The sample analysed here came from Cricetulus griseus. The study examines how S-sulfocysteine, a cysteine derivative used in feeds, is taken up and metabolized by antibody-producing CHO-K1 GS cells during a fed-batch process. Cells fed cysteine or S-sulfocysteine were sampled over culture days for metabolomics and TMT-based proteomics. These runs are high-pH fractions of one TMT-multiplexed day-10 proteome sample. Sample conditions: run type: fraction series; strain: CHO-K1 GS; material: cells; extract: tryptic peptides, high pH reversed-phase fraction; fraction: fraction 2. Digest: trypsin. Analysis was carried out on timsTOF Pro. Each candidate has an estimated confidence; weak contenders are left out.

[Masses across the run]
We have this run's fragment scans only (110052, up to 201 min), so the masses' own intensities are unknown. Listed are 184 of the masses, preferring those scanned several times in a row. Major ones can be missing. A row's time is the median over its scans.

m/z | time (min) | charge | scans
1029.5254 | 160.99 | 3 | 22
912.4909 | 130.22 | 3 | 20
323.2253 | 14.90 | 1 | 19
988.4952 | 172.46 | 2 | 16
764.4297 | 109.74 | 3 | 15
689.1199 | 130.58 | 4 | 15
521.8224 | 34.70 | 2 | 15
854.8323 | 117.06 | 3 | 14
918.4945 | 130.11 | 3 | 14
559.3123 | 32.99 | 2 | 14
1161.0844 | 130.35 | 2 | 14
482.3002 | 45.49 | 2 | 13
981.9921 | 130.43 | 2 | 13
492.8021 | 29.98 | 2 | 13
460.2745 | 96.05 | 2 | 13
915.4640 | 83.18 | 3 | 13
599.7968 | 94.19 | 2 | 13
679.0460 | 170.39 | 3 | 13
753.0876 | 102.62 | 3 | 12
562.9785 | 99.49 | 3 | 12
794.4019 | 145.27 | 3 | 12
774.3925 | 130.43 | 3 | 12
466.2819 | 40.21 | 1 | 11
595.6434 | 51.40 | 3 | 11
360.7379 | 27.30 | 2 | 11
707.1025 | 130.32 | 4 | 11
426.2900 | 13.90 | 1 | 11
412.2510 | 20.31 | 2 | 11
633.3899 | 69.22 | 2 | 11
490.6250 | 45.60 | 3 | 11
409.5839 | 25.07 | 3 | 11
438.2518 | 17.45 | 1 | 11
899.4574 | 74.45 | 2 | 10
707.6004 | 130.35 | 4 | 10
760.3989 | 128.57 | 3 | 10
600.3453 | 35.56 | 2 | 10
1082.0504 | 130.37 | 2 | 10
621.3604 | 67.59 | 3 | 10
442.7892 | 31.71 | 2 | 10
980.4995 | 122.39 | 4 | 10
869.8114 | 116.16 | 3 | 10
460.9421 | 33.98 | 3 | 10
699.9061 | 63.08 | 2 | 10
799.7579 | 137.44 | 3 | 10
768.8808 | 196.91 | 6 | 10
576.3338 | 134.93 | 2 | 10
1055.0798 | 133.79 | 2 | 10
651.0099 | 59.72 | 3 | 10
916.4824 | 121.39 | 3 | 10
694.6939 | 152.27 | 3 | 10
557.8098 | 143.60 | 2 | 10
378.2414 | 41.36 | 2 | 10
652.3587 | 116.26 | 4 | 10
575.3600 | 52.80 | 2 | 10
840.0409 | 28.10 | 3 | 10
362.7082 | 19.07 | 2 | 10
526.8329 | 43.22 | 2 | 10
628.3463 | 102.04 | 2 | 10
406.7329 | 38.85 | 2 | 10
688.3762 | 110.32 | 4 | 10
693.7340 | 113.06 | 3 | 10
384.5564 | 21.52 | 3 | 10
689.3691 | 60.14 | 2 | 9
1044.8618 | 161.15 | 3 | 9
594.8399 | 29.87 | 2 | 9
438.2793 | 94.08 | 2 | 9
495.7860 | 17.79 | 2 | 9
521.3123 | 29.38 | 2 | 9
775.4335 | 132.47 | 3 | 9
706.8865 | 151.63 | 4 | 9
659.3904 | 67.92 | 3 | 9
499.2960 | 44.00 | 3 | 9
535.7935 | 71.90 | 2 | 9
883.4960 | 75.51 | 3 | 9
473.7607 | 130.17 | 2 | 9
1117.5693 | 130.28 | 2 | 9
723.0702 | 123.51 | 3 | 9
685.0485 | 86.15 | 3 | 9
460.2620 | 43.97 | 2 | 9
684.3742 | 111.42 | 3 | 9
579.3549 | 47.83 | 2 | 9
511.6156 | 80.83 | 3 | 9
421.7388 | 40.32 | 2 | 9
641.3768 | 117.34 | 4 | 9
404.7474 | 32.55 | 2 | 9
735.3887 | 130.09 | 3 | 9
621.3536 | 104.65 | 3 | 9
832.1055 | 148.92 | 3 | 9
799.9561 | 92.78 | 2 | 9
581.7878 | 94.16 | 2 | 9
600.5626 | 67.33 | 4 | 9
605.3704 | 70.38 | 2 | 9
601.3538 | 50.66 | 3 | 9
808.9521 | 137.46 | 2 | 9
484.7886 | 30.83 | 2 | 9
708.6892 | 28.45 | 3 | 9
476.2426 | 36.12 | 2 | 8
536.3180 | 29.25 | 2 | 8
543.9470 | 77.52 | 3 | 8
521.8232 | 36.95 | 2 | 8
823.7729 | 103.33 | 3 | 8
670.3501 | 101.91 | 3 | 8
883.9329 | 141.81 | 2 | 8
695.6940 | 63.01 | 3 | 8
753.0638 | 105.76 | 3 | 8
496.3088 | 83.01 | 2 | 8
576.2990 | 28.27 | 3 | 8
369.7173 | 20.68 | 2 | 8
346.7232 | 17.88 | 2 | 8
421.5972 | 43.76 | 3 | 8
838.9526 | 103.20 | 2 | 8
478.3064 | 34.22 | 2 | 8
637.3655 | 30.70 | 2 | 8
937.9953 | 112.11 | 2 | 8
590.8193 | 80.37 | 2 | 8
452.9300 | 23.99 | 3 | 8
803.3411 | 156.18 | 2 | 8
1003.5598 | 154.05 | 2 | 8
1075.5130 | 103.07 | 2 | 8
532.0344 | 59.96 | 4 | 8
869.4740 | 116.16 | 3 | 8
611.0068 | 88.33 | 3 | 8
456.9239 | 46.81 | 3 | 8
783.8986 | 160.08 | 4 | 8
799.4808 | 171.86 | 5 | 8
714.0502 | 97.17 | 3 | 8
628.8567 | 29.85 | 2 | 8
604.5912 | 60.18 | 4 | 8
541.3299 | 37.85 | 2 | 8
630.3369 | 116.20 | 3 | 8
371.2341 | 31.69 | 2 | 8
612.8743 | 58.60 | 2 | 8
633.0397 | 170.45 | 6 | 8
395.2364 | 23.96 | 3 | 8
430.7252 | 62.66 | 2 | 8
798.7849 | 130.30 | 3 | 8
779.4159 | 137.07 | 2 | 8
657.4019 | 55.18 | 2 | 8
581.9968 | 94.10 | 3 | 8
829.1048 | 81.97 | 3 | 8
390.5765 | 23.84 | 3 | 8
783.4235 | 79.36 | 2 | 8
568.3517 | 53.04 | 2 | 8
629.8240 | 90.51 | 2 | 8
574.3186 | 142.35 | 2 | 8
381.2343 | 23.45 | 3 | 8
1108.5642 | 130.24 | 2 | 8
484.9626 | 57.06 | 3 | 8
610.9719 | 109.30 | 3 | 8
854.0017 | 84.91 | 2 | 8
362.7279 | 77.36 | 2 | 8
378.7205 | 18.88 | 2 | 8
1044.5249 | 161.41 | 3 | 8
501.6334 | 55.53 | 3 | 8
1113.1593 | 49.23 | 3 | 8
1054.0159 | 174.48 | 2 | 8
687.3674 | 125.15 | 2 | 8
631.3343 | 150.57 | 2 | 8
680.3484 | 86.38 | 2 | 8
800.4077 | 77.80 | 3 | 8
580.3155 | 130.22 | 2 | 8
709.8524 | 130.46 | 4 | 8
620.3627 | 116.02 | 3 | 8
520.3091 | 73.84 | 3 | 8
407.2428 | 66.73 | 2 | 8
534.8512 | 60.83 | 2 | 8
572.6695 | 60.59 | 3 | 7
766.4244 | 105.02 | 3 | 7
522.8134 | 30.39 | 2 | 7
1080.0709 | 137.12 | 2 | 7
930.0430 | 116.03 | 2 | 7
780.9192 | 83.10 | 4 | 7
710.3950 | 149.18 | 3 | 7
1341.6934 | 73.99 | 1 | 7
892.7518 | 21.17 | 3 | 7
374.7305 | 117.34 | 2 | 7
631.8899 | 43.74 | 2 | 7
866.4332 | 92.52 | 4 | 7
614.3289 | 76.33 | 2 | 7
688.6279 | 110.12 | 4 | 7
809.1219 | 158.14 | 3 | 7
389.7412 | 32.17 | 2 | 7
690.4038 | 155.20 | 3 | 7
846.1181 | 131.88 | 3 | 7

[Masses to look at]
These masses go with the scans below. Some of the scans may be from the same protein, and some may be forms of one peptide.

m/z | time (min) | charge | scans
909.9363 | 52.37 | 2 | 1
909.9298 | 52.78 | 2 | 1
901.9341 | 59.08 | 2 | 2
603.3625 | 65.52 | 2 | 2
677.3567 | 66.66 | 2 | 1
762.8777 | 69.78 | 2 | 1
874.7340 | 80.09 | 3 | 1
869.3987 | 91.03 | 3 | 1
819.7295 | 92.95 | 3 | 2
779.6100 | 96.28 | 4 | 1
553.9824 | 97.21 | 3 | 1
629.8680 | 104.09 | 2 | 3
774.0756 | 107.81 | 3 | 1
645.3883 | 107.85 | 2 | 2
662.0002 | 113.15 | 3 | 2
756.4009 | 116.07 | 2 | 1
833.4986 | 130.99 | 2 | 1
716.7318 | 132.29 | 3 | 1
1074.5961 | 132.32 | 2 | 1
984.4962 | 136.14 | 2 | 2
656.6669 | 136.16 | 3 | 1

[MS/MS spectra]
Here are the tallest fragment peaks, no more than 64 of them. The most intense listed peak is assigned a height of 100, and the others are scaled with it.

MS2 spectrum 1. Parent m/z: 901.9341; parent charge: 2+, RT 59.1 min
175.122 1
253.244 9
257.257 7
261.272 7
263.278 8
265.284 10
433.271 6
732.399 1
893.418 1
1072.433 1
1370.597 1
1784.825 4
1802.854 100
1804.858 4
Annotation:
y1 +R: 175.122
y13: 1370.597
b1 +(+304.21)-Q: 433.271
b4 +PMA: 732.399
p-NH3(2+): 893.418
p: 1802.854
Putative peptide: (+304.21)-QPMAPNPC(+57.02)EANGGR
Assignment confidence: 0.60
Also possible: anything else 0.40
Protein: Prolow-density lipoprotein receptor-related protein 1 (Lrp1, A0A8C2LX46), if the peptide is right

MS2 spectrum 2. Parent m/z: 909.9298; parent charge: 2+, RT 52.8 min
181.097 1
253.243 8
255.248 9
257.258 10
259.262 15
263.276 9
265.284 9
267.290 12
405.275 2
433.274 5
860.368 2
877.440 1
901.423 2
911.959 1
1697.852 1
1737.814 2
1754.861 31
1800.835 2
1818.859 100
Annotation:
y8: 860.368
b1 +(+304.21)-Q: 433.274
a1: 405.275
p-NH3(2+): 901.423
p: 1818.859
Putative peptide: (+304.21)-QPM(+15.99)APNPC(+57.02)EANGGR
Assignment confidence: 0.60
Also possible: anything else 0.40
Protein: Prolow-density lipoprotein receptor-related protein 1 (Lrp1, A0A8C2LX46), if the peptide is right

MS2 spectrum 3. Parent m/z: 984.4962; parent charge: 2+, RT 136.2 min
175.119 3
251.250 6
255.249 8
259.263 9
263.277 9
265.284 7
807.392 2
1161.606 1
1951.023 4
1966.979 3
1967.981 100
Annotation:
y1 +R: 175.119
y11: 1161.606
b4: 807.392
p: 1967.981
Putative peptide: (+304.21)-C(+57.02)NLDGSGLEIIDAMR
Assignment confidence: 0.60
Also possible: anything else 0.40
Protein: Prolow-density lipoprotein receptor-related protein 1 (Lrp1, A0A8C2LX46), if the peptide is right

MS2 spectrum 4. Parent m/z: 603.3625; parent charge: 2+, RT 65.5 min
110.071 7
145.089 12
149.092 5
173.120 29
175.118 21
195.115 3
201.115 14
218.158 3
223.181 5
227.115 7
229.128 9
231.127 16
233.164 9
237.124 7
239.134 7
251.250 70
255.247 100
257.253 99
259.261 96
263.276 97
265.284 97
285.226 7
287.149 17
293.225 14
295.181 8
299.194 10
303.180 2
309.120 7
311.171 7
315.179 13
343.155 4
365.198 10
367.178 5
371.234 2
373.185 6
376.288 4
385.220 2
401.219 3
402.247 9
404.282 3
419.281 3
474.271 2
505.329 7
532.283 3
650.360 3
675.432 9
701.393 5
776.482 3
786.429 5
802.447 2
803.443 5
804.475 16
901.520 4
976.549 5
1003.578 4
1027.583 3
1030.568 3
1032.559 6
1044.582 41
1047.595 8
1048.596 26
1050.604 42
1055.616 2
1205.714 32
Annotation:
y1 +R: 175.118
y2 +Q: 303.180
y3 +V: 402.247
y6 +VAE: 701.393
y7 +T: 802.447
b1 +(+304.21)-V: 404.282
b2 +T: 505.329
b4 +VA: 675.432
b5 +E: 804.475
y3-NH3: 385.220
a1: 376.288
a5: 776.482
p: 1205.714
Putative peptide: (+304.21)-VTVAEVQR
Assignment confidence: 0.90
Protein: Transcription factor AP-2-alpha (Tfap2a, A0A9J7JMV3)

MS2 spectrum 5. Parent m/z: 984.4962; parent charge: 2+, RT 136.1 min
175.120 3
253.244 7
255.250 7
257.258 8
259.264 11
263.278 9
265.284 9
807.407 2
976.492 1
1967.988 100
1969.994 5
Annotation:
y1 +R: 175.120
b4: 807.407
p: 1967.988
Putative peptide: (+304.21)-C(+57.02)NLDGSGLEIIDAMR
Assignment confidence: 0.60
Also possible: anything else 0.40
Protein: Prolow-density lipoprotein receptor-related protein 1 (Lrp1, A0A8C2LX46), if the peptide is right

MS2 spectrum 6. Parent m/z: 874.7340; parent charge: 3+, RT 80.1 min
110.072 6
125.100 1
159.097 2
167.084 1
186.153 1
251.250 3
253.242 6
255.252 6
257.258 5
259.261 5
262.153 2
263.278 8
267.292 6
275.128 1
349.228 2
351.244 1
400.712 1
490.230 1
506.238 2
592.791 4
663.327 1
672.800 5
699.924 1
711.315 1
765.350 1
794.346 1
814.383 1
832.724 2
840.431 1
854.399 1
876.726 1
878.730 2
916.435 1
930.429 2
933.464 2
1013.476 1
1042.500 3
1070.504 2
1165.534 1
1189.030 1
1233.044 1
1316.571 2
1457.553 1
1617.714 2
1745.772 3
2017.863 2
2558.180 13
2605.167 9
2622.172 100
Annotation:
y2 +SR: 262.153
y4 +PM(+15.99): 506.238
y6 +C(+57.02)V: 765.350
y10: 1165.534
b6: 1070.504
b8(2+) +NC(+57.02): 672.800
b14: 2017.863
y12-NH3(2+): 711.315
imm(H): 110.072
Putative peptide: (+304.21)-C(+57.02)QPNEHNC(+57.02)LGTELC(+57.02)VPM(+15.99)SR
Assignment confidence: 0.90
Protein: Prolow-density lipoprotein receptor-related protein 1 (Lrp1, A0A8C2LX46)

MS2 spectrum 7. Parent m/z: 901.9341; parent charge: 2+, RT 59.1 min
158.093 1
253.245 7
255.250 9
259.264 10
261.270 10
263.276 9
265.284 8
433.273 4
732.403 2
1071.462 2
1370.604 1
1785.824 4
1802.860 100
Annotation:
y10: 1071.462
y13 +PMA: 1370.604
b1 +(+304.21)-Q: 433.273
b4 +PMA: 732.403
y1-NH3: 158.093
p: 1802.860
Putative peptide: (+304.21)-QPMAPNPC(+57.02)EANGGR
Assignment confidence: 0.60
Also possible: anything else 0.40
Protein: Prolow-density lipoprotein receptor-related protein 1 (Lrp1, A0A8C2LX46), if the peptide is right

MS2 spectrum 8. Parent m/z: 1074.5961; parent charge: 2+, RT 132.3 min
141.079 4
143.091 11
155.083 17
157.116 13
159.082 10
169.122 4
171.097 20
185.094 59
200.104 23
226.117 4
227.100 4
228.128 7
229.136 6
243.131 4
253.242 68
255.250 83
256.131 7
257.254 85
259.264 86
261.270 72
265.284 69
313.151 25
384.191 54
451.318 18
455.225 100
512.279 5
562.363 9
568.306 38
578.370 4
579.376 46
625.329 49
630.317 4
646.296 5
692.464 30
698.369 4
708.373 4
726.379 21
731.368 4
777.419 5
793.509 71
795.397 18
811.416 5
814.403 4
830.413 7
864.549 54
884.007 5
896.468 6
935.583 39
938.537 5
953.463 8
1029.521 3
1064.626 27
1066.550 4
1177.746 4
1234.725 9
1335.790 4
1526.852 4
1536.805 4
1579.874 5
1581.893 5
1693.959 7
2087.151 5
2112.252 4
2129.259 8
Annotation:
y1 +K(+304.21): 451.318
y2 +Q: 579.376
y3 +L: 692.464
y4 +T: 793.509
y5 +A: 864.549
y6 +A: 935.583
y7 +E: 1064.626
y9 +GL: 1234.725
y10 +T: 1335.790
y14: 1693.959
b2 +(+42.01)-AA: 185.094
b3 +A: 256.131
b4 +G: 313.151
b5 +A: 384.191
b6 +A: 455.225
b7 +L: 568.306
b8 +G: 625.329
b9 +T: 726.379
y2-NH3: 562.363
y17-NH3(2+): 938.537
b9-H2O: 708.373
b10-H2O: 795.397
b12-H2O: 953.463
b13-H2O: 1066.550
internal-AAG: 200.104
Putative peptide: (+42.01)-AAAGAALGTSTGLEAATLQK(+304.21)
Assignment confidence: 0.99
Protein: Mitotic spindle organizing protein 2 (Mzt2b, G3IB49)

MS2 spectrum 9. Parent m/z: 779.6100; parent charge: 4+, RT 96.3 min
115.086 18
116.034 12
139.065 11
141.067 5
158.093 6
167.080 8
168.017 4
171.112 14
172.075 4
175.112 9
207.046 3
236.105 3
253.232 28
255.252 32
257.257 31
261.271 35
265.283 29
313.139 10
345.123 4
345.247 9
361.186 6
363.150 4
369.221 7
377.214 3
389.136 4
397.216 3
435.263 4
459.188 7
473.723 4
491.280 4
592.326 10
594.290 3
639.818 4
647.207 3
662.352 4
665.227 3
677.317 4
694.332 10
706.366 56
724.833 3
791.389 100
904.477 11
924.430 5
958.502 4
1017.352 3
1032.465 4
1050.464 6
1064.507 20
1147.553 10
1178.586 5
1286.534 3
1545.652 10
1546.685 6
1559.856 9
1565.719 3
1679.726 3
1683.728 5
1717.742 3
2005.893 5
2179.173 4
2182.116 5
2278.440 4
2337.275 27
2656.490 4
Annotation:
y3 +TTR: 377.214
y6 +TSE: 694.332
y7 +P: 791.389
y8 +L: 904.477
y9 +C(+57.02): 1064.507
b2 +(+304.21)-EG: 491.280
b3 +T: 592.326
b4 +N: 706.366
b7 +PC(+57.02)S: 1050.464
y1-NH3: 158.093
y6-NH3: 677.317
b7-H2O: 1032.465
b12-NH3: 1546.685
internal-PC(+57.02)S: 345.123
Putative peptide: (+304.21)-EGTNPC(+57.02)SINNGDC(+57.02)SQLC(+57.02)LPTSETTR
Assignment confidence: 0.90
Protein: Prolow-density lipoprotein receptor-related protein 1 (Lrp1, A0A8C2LX46)

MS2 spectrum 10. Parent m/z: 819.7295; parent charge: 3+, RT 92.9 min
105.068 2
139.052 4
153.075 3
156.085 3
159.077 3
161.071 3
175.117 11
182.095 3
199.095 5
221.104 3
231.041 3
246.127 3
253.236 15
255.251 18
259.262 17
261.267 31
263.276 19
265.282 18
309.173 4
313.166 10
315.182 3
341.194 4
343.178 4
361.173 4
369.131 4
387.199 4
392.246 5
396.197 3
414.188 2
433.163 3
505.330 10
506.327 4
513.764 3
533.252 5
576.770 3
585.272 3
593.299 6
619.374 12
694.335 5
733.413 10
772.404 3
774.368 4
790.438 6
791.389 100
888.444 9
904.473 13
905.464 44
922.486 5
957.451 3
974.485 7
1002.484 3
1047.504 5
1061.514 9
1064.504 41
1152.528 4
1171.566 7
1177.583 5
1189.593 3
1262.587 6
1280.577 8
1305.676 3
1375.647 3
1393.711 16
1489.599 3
Compared with scan 9, the neutral mass is about 658.24 Da lighter. The peaks in common include scan 9's y6, y7, y8 and y9.
Annotation:
y1 +R: 175.117
y6: 694.335
y7 +P: 791.389
y7(2+): 396.197
y8 +L: 904.473
y9 +C(+57.02): 1064.504
y10 +L: 1177.583
b1 +(+304.21)-S: 392.246
b2 +I: 505.330
b3 +N: 619.374
b4 +N: 733.413
b5 +G: 790.438
b6 +D: 905.464
b8 +C(+57.02)S: 1152.528
b9 +Q: 1280.577
y7-NH3: 774.368
b6-NH3: 888.444
b10-H2O: 1375.647
Putative peptide: (+304.21)-SINNGDC(+57.02)SQLC(+57.02)LPTSETTR
Assignment confidence: 0.99
Protein: Prolow-density lipoprotein receptor-related protein 1 (Lrp1, A0A8C2LX46)

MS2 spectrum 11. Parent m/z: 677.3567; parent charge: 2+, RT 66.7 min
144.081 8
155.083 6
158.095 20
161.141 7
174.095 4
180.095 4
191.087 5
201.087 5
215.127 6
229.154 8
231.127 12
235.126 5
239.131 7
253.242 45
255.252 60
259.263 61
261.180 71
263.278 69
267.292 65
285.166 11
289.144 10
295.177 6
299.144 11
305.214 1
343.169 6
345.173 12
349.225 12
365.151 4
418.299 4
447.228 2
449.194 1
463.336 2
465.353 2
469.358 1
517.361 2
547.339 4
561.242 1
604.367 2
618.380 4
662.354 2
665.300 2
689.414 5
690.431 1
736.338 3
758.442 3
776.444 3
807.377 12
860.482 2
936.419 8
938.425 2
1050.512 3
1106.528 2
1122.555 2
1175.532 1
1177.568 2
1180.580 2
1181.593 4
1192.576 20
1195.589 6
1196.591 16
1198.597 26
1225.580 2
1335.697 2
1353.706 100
Annotation:
y5: 447.228
y7 +SM: 665.300
y8 +A: 736.338
y9 +A: 807.377
y10 +E: 936.419
b1 +(+304.21)-I: 418.299
b2 +E: 547.339
b3 +A: 618.380
b4 +A: 689.414
b5 +S: 776.444
y1-NH3: 158.095
y3-H2O: 285.166
y4-NH3: 343.169
y6-NH3: 561.242
b5-H2O: 758.442
p: 1353.706
intact tag: 305.214
Putative peptide: (+304.21)-IEAASMSGAGR
Assignment confidence: 0.90
Protein: Prolow-density lipoprotein receptor-related protein 1 (Lrp1, A0A8C2LX46)

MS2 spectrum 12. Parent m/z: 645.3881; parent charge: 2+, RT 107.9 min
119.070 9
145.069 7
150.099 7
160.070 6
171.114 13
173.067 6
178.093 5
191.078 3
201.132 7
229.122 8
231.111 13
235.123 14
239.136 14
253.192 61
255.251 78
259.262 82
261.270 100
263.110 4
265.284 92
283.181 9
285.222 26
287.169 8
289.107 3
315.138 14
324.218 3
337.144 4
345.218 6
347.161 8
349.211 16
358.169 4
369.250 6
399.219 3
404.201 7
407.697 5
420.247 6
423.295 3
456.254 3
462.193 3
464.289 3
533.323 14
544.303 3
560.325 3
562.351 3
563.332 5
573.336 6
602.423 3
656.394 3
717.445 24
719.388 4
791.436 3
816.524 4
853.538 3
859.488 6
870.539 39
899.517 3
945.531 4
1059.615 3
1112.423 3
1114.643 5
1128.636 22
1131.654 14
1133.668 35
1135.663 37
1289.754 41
Annotation:
y3 +AVR: 345.218
y5 +VE: 573.336
y5(2+): 287.169
y8 +LLA: 870.539
b1 +(+304.21)-D: 420.247
b2 +L: 533.323
b4 +LA: 717.445
b5 +V: 816.524
y4-H2O: 456.254
y4-NH3(2+): 229.122
Putative peptide: (+304.21)-DLLAVEAVR
Assignment confidence: 0.90
Protein: Rho guanine nucleotide exchange factor 40 (H671_1g2249, A0A061IP88)

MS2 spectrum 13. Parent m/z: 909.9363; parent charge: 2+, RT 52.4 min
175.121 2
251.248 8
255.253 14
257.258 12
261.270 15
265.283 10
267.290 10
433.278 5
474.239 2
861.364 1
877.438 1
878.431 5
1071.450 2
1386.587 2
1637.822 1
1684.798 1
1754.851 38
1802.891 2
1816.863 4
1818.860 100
Annotation:
y1 +R: 175.121
y5: 474.239
y10: 1071.450
y13 +PM(+15.99)A: 1386.587
b1 +(+304.21)-Q: 433.278
p: 1818.860
Putative peptide: (+304.21)-QPM(+15.99)APNPC(+57.02)EANGGR
Assignment confidence: 0.90
Protein: Prolow-density lipoprotein receptor-related protein 1 (Lrp1, A0A8C2LX46)

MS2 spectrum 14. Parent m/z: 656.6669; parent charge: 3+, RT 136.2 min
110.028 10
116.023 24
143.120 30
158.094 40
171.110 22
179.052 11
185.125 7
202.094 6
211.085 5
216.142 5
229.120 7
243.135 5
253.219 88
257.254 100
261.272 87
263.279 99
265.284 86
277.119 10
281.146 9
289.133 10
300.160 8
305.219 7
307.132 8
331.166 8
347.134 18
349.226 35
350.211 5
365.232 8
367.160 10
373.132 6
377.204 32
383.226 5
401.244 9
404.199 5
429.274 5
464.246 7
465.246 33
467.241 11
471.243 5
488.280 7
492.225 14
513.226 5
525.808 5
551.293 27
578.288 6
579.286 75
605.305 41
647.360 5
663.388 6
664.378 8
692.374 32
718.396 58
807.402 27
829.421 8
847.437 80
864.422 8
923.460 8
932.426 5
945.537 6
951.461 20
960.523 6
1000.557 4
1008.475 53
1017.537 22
Annotation:
y4: 492.225
y5 +I: 605.305
y6 +I: 718.396
y7 +E: 847.437
y8 +L: 960.523
y9 +G: 1017.537
b1 +(+304.21)-C(+57.02): 465.246
b2 +N: 579.286
b3 +L: 692.374
b4 +D: 807.402
b5 +G: 864.422
b6 +S: 951.461
b7 +G: 1008.475
y1-NH3: 158.094
y2-NH3: 289.133
y7-H2O: 829.421
a2: 551.293
a3: 664.378
a6: 923.460
internal-LD: 229.120
internal-LE: 243.135
internal-EIID: 471.243
Putative peptide: (+304.21)-C(+57.02)NLDGSGLEIIDAMR
Assignment confidence: 0.99
Protein: Prolow-density lipoprotein receptor-related protein 1 (Lrp1, A0A8C2LX46)

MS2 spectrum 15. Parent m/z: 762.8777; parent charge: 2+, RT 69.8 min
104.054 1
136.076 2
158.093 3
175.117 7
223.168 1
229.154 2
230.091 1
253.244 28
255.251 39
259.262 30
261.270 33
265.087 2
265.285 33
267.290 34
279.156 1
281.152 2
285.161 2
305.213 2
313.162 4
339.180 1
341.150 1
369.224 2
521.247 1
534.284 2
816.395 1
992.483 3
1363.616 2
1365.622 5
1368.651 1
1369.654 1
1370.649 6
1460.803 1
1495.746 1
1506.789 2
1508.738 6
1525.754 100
Annotation:
y1 +R: 175.117
y7: 816.395
y1-NH3: 158.093
y5-NH3(2+): 313.162
imm(M): 104.054
intact tag: 305.213
Putative peptide: (+304.21)-GSMESSPC(+57.02)LPR
Assignment confidence: 0.55
Also possible: anything else 0.45
Protein: Rho guanine nucleotide exchange factor 40 (H671_1g2249, A0A061IP88), if the peptide is right

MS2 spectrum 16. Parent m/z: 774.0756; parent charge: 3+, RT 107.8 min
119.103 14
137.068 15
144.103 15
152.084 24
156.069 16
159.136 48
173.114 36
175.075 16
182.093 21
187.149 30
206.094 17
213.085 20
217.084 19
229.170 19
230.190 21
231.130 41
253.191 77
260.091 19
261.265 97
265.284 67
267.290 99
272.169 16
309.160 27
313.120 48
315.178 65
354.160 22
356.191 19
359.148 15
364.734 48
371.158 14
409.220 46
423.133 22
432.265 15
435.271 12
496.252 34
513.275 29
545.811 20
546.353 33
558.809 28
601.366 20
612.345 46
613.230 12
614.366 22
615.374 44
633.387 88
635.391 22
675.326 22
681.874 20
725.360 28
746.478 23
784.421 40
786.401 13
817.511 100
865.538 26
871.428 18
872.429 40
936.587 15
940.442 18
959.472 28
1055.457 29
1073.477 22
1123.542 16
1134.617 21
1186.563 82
Annotation:
y2 +PR: 272.169
y5 +SPG: 513.275
y6 +V: 612.345
y9 +SGD: 871.428
y11 +DS: 1073.477
y12 +L: 1186.563
b2 +(+304.21)-QI: 546.353
b3 +S: 633.387
b4 +L: 746.478
b5 +A: 817.511
b8 +SET: 1134.617
y4-NH3: 409.220
y5-NH3: 496.252
y10-H2O: 940.442
y11-H2O: 1055.457
b3-H2O: 615.374
Putative peptide: (+304.21)-QISLASETLDSSGDVSPGPR
Assignment confidence: 0.90
Protein: Rho guanine nucleotide exchange factor 40 (H671_1g2249, A0A061IP88)

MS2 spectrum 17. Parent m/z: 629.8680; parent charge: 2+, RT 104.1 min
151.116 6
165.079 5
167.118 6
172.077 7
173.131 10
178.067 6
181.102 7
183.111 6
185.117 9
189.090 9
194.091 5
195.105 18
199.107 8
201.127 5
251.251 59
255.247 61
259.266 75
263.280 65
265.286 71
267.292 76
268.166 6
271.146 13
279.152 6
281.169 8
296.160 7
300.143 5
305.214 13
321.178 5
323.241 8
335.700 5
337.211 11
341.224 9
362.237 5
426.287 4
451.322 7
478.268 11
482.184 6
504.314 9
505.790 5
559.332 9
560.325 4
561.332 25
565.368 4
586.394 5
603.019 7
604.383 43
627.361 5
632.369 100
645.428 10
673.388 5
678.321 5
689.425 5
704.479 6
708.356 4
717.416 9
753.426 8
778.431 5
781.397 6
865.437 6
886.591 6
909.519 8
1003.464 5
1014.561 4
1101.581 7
Annotation:
b1 +(+304.21)-G: 362.237
b3 +AA: 504.314
b4 +G: 561.332
b5 +A: 632.369
b8-H2O: 909.519
intact tag: 305.214
Putative peptide: (+304.21)-GAAGAPPTVTL
Assignment confidence: 0.35
Also possible: anything else 0.65
Protein: Prolow-density lipoprotein receptor-related protein 1 (Lrp1, A0A8C2LX46), if the peptide is right

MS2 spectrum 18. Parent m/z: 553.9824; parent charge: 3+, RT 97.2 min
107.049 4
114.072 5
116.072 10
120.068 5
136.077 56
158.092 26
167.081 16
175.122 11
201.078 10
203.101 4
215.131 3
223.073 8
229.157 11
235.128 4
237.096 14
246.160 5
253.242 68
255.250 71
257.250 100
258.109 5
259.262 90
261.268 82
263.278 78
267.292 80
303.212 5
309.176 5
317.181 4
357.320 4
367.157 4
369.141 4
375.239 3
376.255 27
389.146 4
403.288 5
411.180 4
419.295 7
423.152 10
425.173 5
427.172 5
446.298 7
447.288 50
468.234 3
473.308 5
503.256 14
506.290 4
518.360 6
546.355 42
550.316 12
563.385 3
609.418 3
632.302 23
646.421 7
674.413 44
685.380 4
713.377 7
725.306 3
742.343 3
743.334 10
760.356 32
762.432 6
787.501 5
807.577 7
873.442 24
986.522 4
Annotation:
y1 +R: 175.122
y2 +A: 246.160
y4 +QE: 503.256
y5 +E: 632.302
y6 +Q: 760.356
y7 +L: 873.442
y8 +L: 986.522
b1 +(+304.21)-A: 376.255
b2 +A: 447.288
b3 +V: 546.355
b4 +Q: 674.413
b5 +L: 787.501
y1-NH3: 158.092
y6-H2O: 742.343
y6-NH3: 743.334
a2: 419.295
a3: 518.360
a4: 646.421
Putative peptide: (+304.21)-AAVQLLQEQEAR
Assignment confidence: 0.99
Protein: Rho guanine nucleotide exchange factor 40 (H671_1g2249, A0A061IP88)

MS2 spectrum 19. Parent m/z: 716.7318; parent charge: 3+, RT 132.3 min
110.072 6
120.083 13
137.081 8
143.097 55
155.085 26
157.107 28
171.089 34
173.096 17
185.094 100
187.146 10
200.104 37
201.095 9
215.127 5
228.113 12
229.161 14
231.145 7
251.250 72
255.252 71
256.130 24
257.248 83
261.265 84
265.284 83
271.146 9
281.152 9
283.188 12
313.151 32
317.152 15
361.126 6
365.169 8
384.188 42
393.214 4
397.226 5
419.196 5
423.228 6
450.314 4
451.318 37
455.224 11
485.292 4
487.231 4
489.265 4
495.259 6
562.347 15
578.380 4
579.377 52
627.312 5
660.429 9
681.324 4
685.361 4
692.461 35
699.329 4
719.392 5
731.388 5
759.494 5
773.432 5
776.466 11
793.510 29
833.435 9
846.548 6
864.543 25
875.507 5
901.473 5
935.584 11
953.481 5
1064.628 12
The same neutral mass as scan 8, at another charge and at about the same time. Recurring here: scan 8's b6, y1, y2, y3, y4, y5, y6 and y7.
Annotation:
y1 +K(+304.21): 451.318
y2 +Q: 579.377
y3 +L: 692.461
y4 +T: 793.510
y5 +A: 864.543
y6 +A: 935.584
y7 +E: 1064.628
b2 +(+42.01)-AA: 185.094
b3 +A: 256.130
b4 +G: 313.151
b5 +A: 384.188
b6 +A: 455.224
y2-NH3: 562.347
internal-AAG: 200.104
Putative peptide: (+42.01)-AAAGAALGTSTGLEAATLQK(+304.21)
Assignment confidence: 0.99
Protein: Mitotic spindle organizing protein 2 (Mzt2b, G3IB49)

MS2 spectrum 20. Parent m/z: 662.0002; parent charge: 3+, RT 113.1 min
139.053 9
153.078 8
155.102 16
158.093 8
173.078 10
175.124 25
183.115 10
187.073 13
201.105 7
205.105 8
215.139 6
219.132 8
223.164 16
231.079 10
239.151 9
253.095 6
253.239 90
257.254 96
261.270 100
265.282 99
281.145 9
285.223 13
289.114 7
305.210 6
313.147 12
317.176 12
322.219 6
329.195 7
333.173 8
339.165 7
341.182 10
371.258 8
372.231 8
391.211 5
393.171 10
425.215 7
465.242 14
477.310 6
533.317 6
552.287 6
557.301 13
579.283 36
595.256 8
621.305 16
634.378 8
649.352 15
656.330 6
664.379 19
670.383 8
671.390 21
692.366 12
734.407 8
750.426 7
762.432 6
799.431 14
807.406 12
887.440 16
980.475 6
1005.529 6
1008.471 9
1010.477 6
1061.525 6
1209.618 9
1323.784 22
Compared with scan 14, this peptide measures about 16.00 Da heavier. The peaks in common include scan 14's b1, b2, b3, b4 and b7. Moved by the same mass: scan 14's y5 to 621.305.
Annotation:
y5: 621.305
b1 +(+304.21)-C(+57.02): 465.242
b2 +N: 579.283
b3 +L: 692.366
b4 +D: 807.406
b7 +GSG: 1008.471
y1-NH3: 158.093
y5-CH4SO: 557.301
y6-CH4SO: 670.383
y7-CH4SO: 799.431
a3: 664.379
a7: 980.475
p-NH3(3+): 656.330
Putative peptide: (+304.21)-C(+57.02)NLDGSGLEIIDAM(+15.99)R
Assignment confidence: 0.90
Protein: Prolow-density lipoprotein receptor-related protein 1 (Lrp1, A0A8C2LX46)

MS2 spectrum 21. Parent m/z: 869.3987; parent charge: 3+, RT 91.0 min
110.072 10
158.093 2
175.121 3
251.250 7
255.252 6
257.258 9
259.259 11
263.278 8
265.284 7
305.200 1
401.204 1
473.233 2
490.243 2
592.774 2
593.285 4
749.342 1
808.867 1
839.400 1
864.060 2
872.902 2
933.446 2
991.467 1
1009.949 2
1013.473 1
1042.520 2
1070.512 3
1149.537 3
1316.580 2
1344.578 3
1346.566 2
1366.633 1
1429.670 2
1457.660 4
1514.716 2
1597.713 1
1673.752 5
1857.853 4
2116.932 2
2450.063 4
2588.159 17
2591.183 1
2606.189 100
Against scan 6, the neutral mass is about 16.01 Da lighter. Recurring here: that scan's b6. Moved by the same mass: scan 6's y4 to 490.243, y6 to 749.342, y10 to 1149.537.
Annotation:
y1 +R: 175.121
y4 +PMS: 490.243
y6 +C(+57.02)V: 749.342
y8 +EL: 991.467
y10 +GT: 1149.537
y14: 1673.752
b5: 933.446
b6 +H: 1070.512
b7(2+) +N: 592.774
b8 +C(+57.02): 1344.578
b9 +L: 1457.660
b13: 1857.853
b15 +C(+57.02)V: 2116.932
y1-NH3: 158.093
b11-H2O: 1597.713
a8: 1316.580
a9: 1429.670
p: 2606.189
internal-LGTE: 401.204
imm(H): 110.072
Putative peptide: (+304.21)-C(+57.02)QPNEHNC(+57.02)LGTELC(+57.02)VPMSR
Assignment confidence: 0.99
Protein: Prolow-density lipoprotein receptor-related protein 1 (Lrp1, A0A8C2LX46)

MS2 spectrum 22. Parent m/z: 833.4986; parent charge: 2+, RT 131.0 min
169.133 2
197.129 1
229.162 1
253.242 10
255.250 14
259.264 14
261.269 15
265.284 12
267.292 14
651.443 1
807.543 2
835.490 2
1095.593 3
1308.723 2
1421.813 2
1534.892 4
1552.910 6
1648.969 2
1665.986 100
Annotation:
y6: 651.443
y7 +R: 807.543
b9: 1308.723
b10 +L: 1421.813
b11 +L: 1534.892
p: 1665.986
Putative peptide: (+304.21)-NEPVDRPPVLLI
Assignment confidence: 0.90
Protein: Prolow-density lipoprotein receptor-related protein 1 (Lrp1, A0A8C2LX46)

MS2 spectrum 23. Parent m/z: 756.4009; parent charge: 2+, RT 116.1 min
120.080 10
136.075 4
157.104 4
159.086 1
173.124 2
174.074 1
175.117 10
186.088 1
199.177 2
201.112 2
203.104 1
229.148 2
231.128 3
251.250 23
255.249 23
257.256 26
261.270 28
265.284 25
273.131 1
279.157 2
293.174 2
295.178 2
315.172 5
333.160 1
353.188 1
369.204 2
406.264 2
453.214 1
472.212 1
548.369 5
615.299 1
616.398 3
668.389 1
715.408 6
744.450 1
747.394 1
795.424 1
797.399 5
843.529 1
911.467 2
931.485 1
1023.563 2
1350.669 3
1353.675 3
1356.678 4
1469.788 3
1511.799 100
Annotation:
y1 +R: 175.117
y6: 715.408
y8 +TD: 931.485
b4: 797.399
b6 +LL: 1023.563
y4-NH3: 472.212
a1: 406.264
p-H2O(2+): 747.394
p: 1511.799
imm(F): 120.080
Putative peptide: (+304.21)-EFTDLLAQDR
Assignment confidence: 0.90
Protein: Transcription factor AP-2-alpha (Tfap2a, A0A9J7JMV3)

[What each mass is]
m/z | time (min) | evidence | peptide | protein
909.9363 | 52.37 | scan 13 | (+304.21)-QPM(+15.99)APNPC(+57.02)EANGGR | Lrp1
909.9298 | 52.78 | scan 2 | (+304.21)-QPM(+15.99)APNPC(+57.02)EANGGR (uncertain) | Lrp1, if the peptide is right
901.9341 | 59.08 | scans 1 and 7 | (+304.21)-QPMAPNPC(+57.02)EANGGR (uncertain) | Lrp1, if the peptide is right
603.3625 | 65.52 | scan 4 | (+304.21)-VTVAEVQR | Tfap2a
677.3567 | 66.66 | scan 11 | (+304.21)-IEAASMSGAGR | Lrp1
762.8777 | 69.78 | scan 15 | (+304.21)-GSMESSPC(+57.02)LPR (uncertain) | Rho guanine nucleotide exchange factor 40 (A0A061IP88), if the peptide is right
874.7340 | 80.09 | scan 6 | (+304.21)-C(+57.02)QPNEHNC(+57.02)LGTELC(+57.02)VPM(+15.99)SR | Lrp1
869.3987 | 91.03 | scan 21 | (+304.21)-C(+57.02)QPNEHNC(+57.02)LGTELC(+57.02)VPMSR | Lrp1
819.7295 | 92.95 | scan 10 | (+304.21)-SINNGDC(+57.02)SQLC(+57.02)LPTSETTR | Lrp1
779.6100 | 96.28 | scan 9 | (+304.21)-EGTNPC(+57.02)SINNGDC(+57.02)SQLC(+57.02)LPTSETTR | Lrp1
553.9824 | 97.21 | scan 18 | (+304.21)-AAVQLLQEQEAR | Rho guanine nucleotide exchange factor 40 (A0A061IP88)
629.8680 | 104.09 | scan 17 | (+304.21)-GAAGAPPTVTL (only a guess) | Lrp1, if the peptide is right
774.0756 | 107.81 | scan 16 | (+304.21)-QISLASETLDSSGDVSPGPR | Rho guanine nucleotide exchange factor 40 (A0A061IP88)
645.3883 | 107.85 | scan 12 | (+304.21)-DLLAVEAVR | Rho guanine nucleotide exchange factor 40 (A0A061IP88)
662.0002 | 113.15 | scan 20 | (+304.21)-C(+57.02)NLDGSGLEIIDAM(+15.99)R | Lrp1
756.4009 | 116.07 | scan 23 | (+304.21)-EFTDLLAQDR | Tfap2a
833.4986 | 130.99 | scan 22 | (+304.21)-NEPVDRPPVLLI | Lrp1
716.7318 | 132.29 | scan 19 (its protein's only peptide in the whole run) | (+42.01)-AAAGAALGTSTGLEAATLQK(+304.21) | Mzt2b (rests on one peptide)
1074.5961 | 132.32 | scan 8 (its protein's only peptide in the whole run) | (+42.01)-AAAGAALGTSTGLEAATLQK(+304.21) | Mzt2b (rests on one peptide)
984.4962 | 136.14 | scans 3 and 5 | (+304.21)-C(+57.02)NLDGSGLEIIDAMR (uncertain) | Lrp1, if the peptide is right
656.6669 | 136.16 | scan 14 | (+304.21)-C(+57.02)NLDGSGLEIIDAMR | Lrp1

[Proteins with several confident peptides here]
- Scans 4 and 23: 2 peptides of Transcription factor AP-2-alpha (Tfap2a, A0A9J7JMV3). These scans cover residues 231-238 and 349-358 of its 439 residues.
- Scans 6, 9, 10, 11, 13, 14, 20, 21 and 22: 7 peptides of Prolow-density lipoprotein receptor-related protein 1 (Lrp1, A0A8C2LX46). These scans cover residues 73-91, 193-204, 1414-1424, 1534-1547, 1769-1783 and 1845-1869 of its 4544 residues. Scans 1, 2, 3, 5, 7 and 17 may belong here too.
- Scans 12, 16 and 18: 3 peptides of Rho guanine nucleotide exchange factor 40 (H671_1g2249, A0A061IP88). These scans cover residues 1234-1245, 1248-1256 and 1455-1474 of its 1522 residues. Scan 15 may belong here too.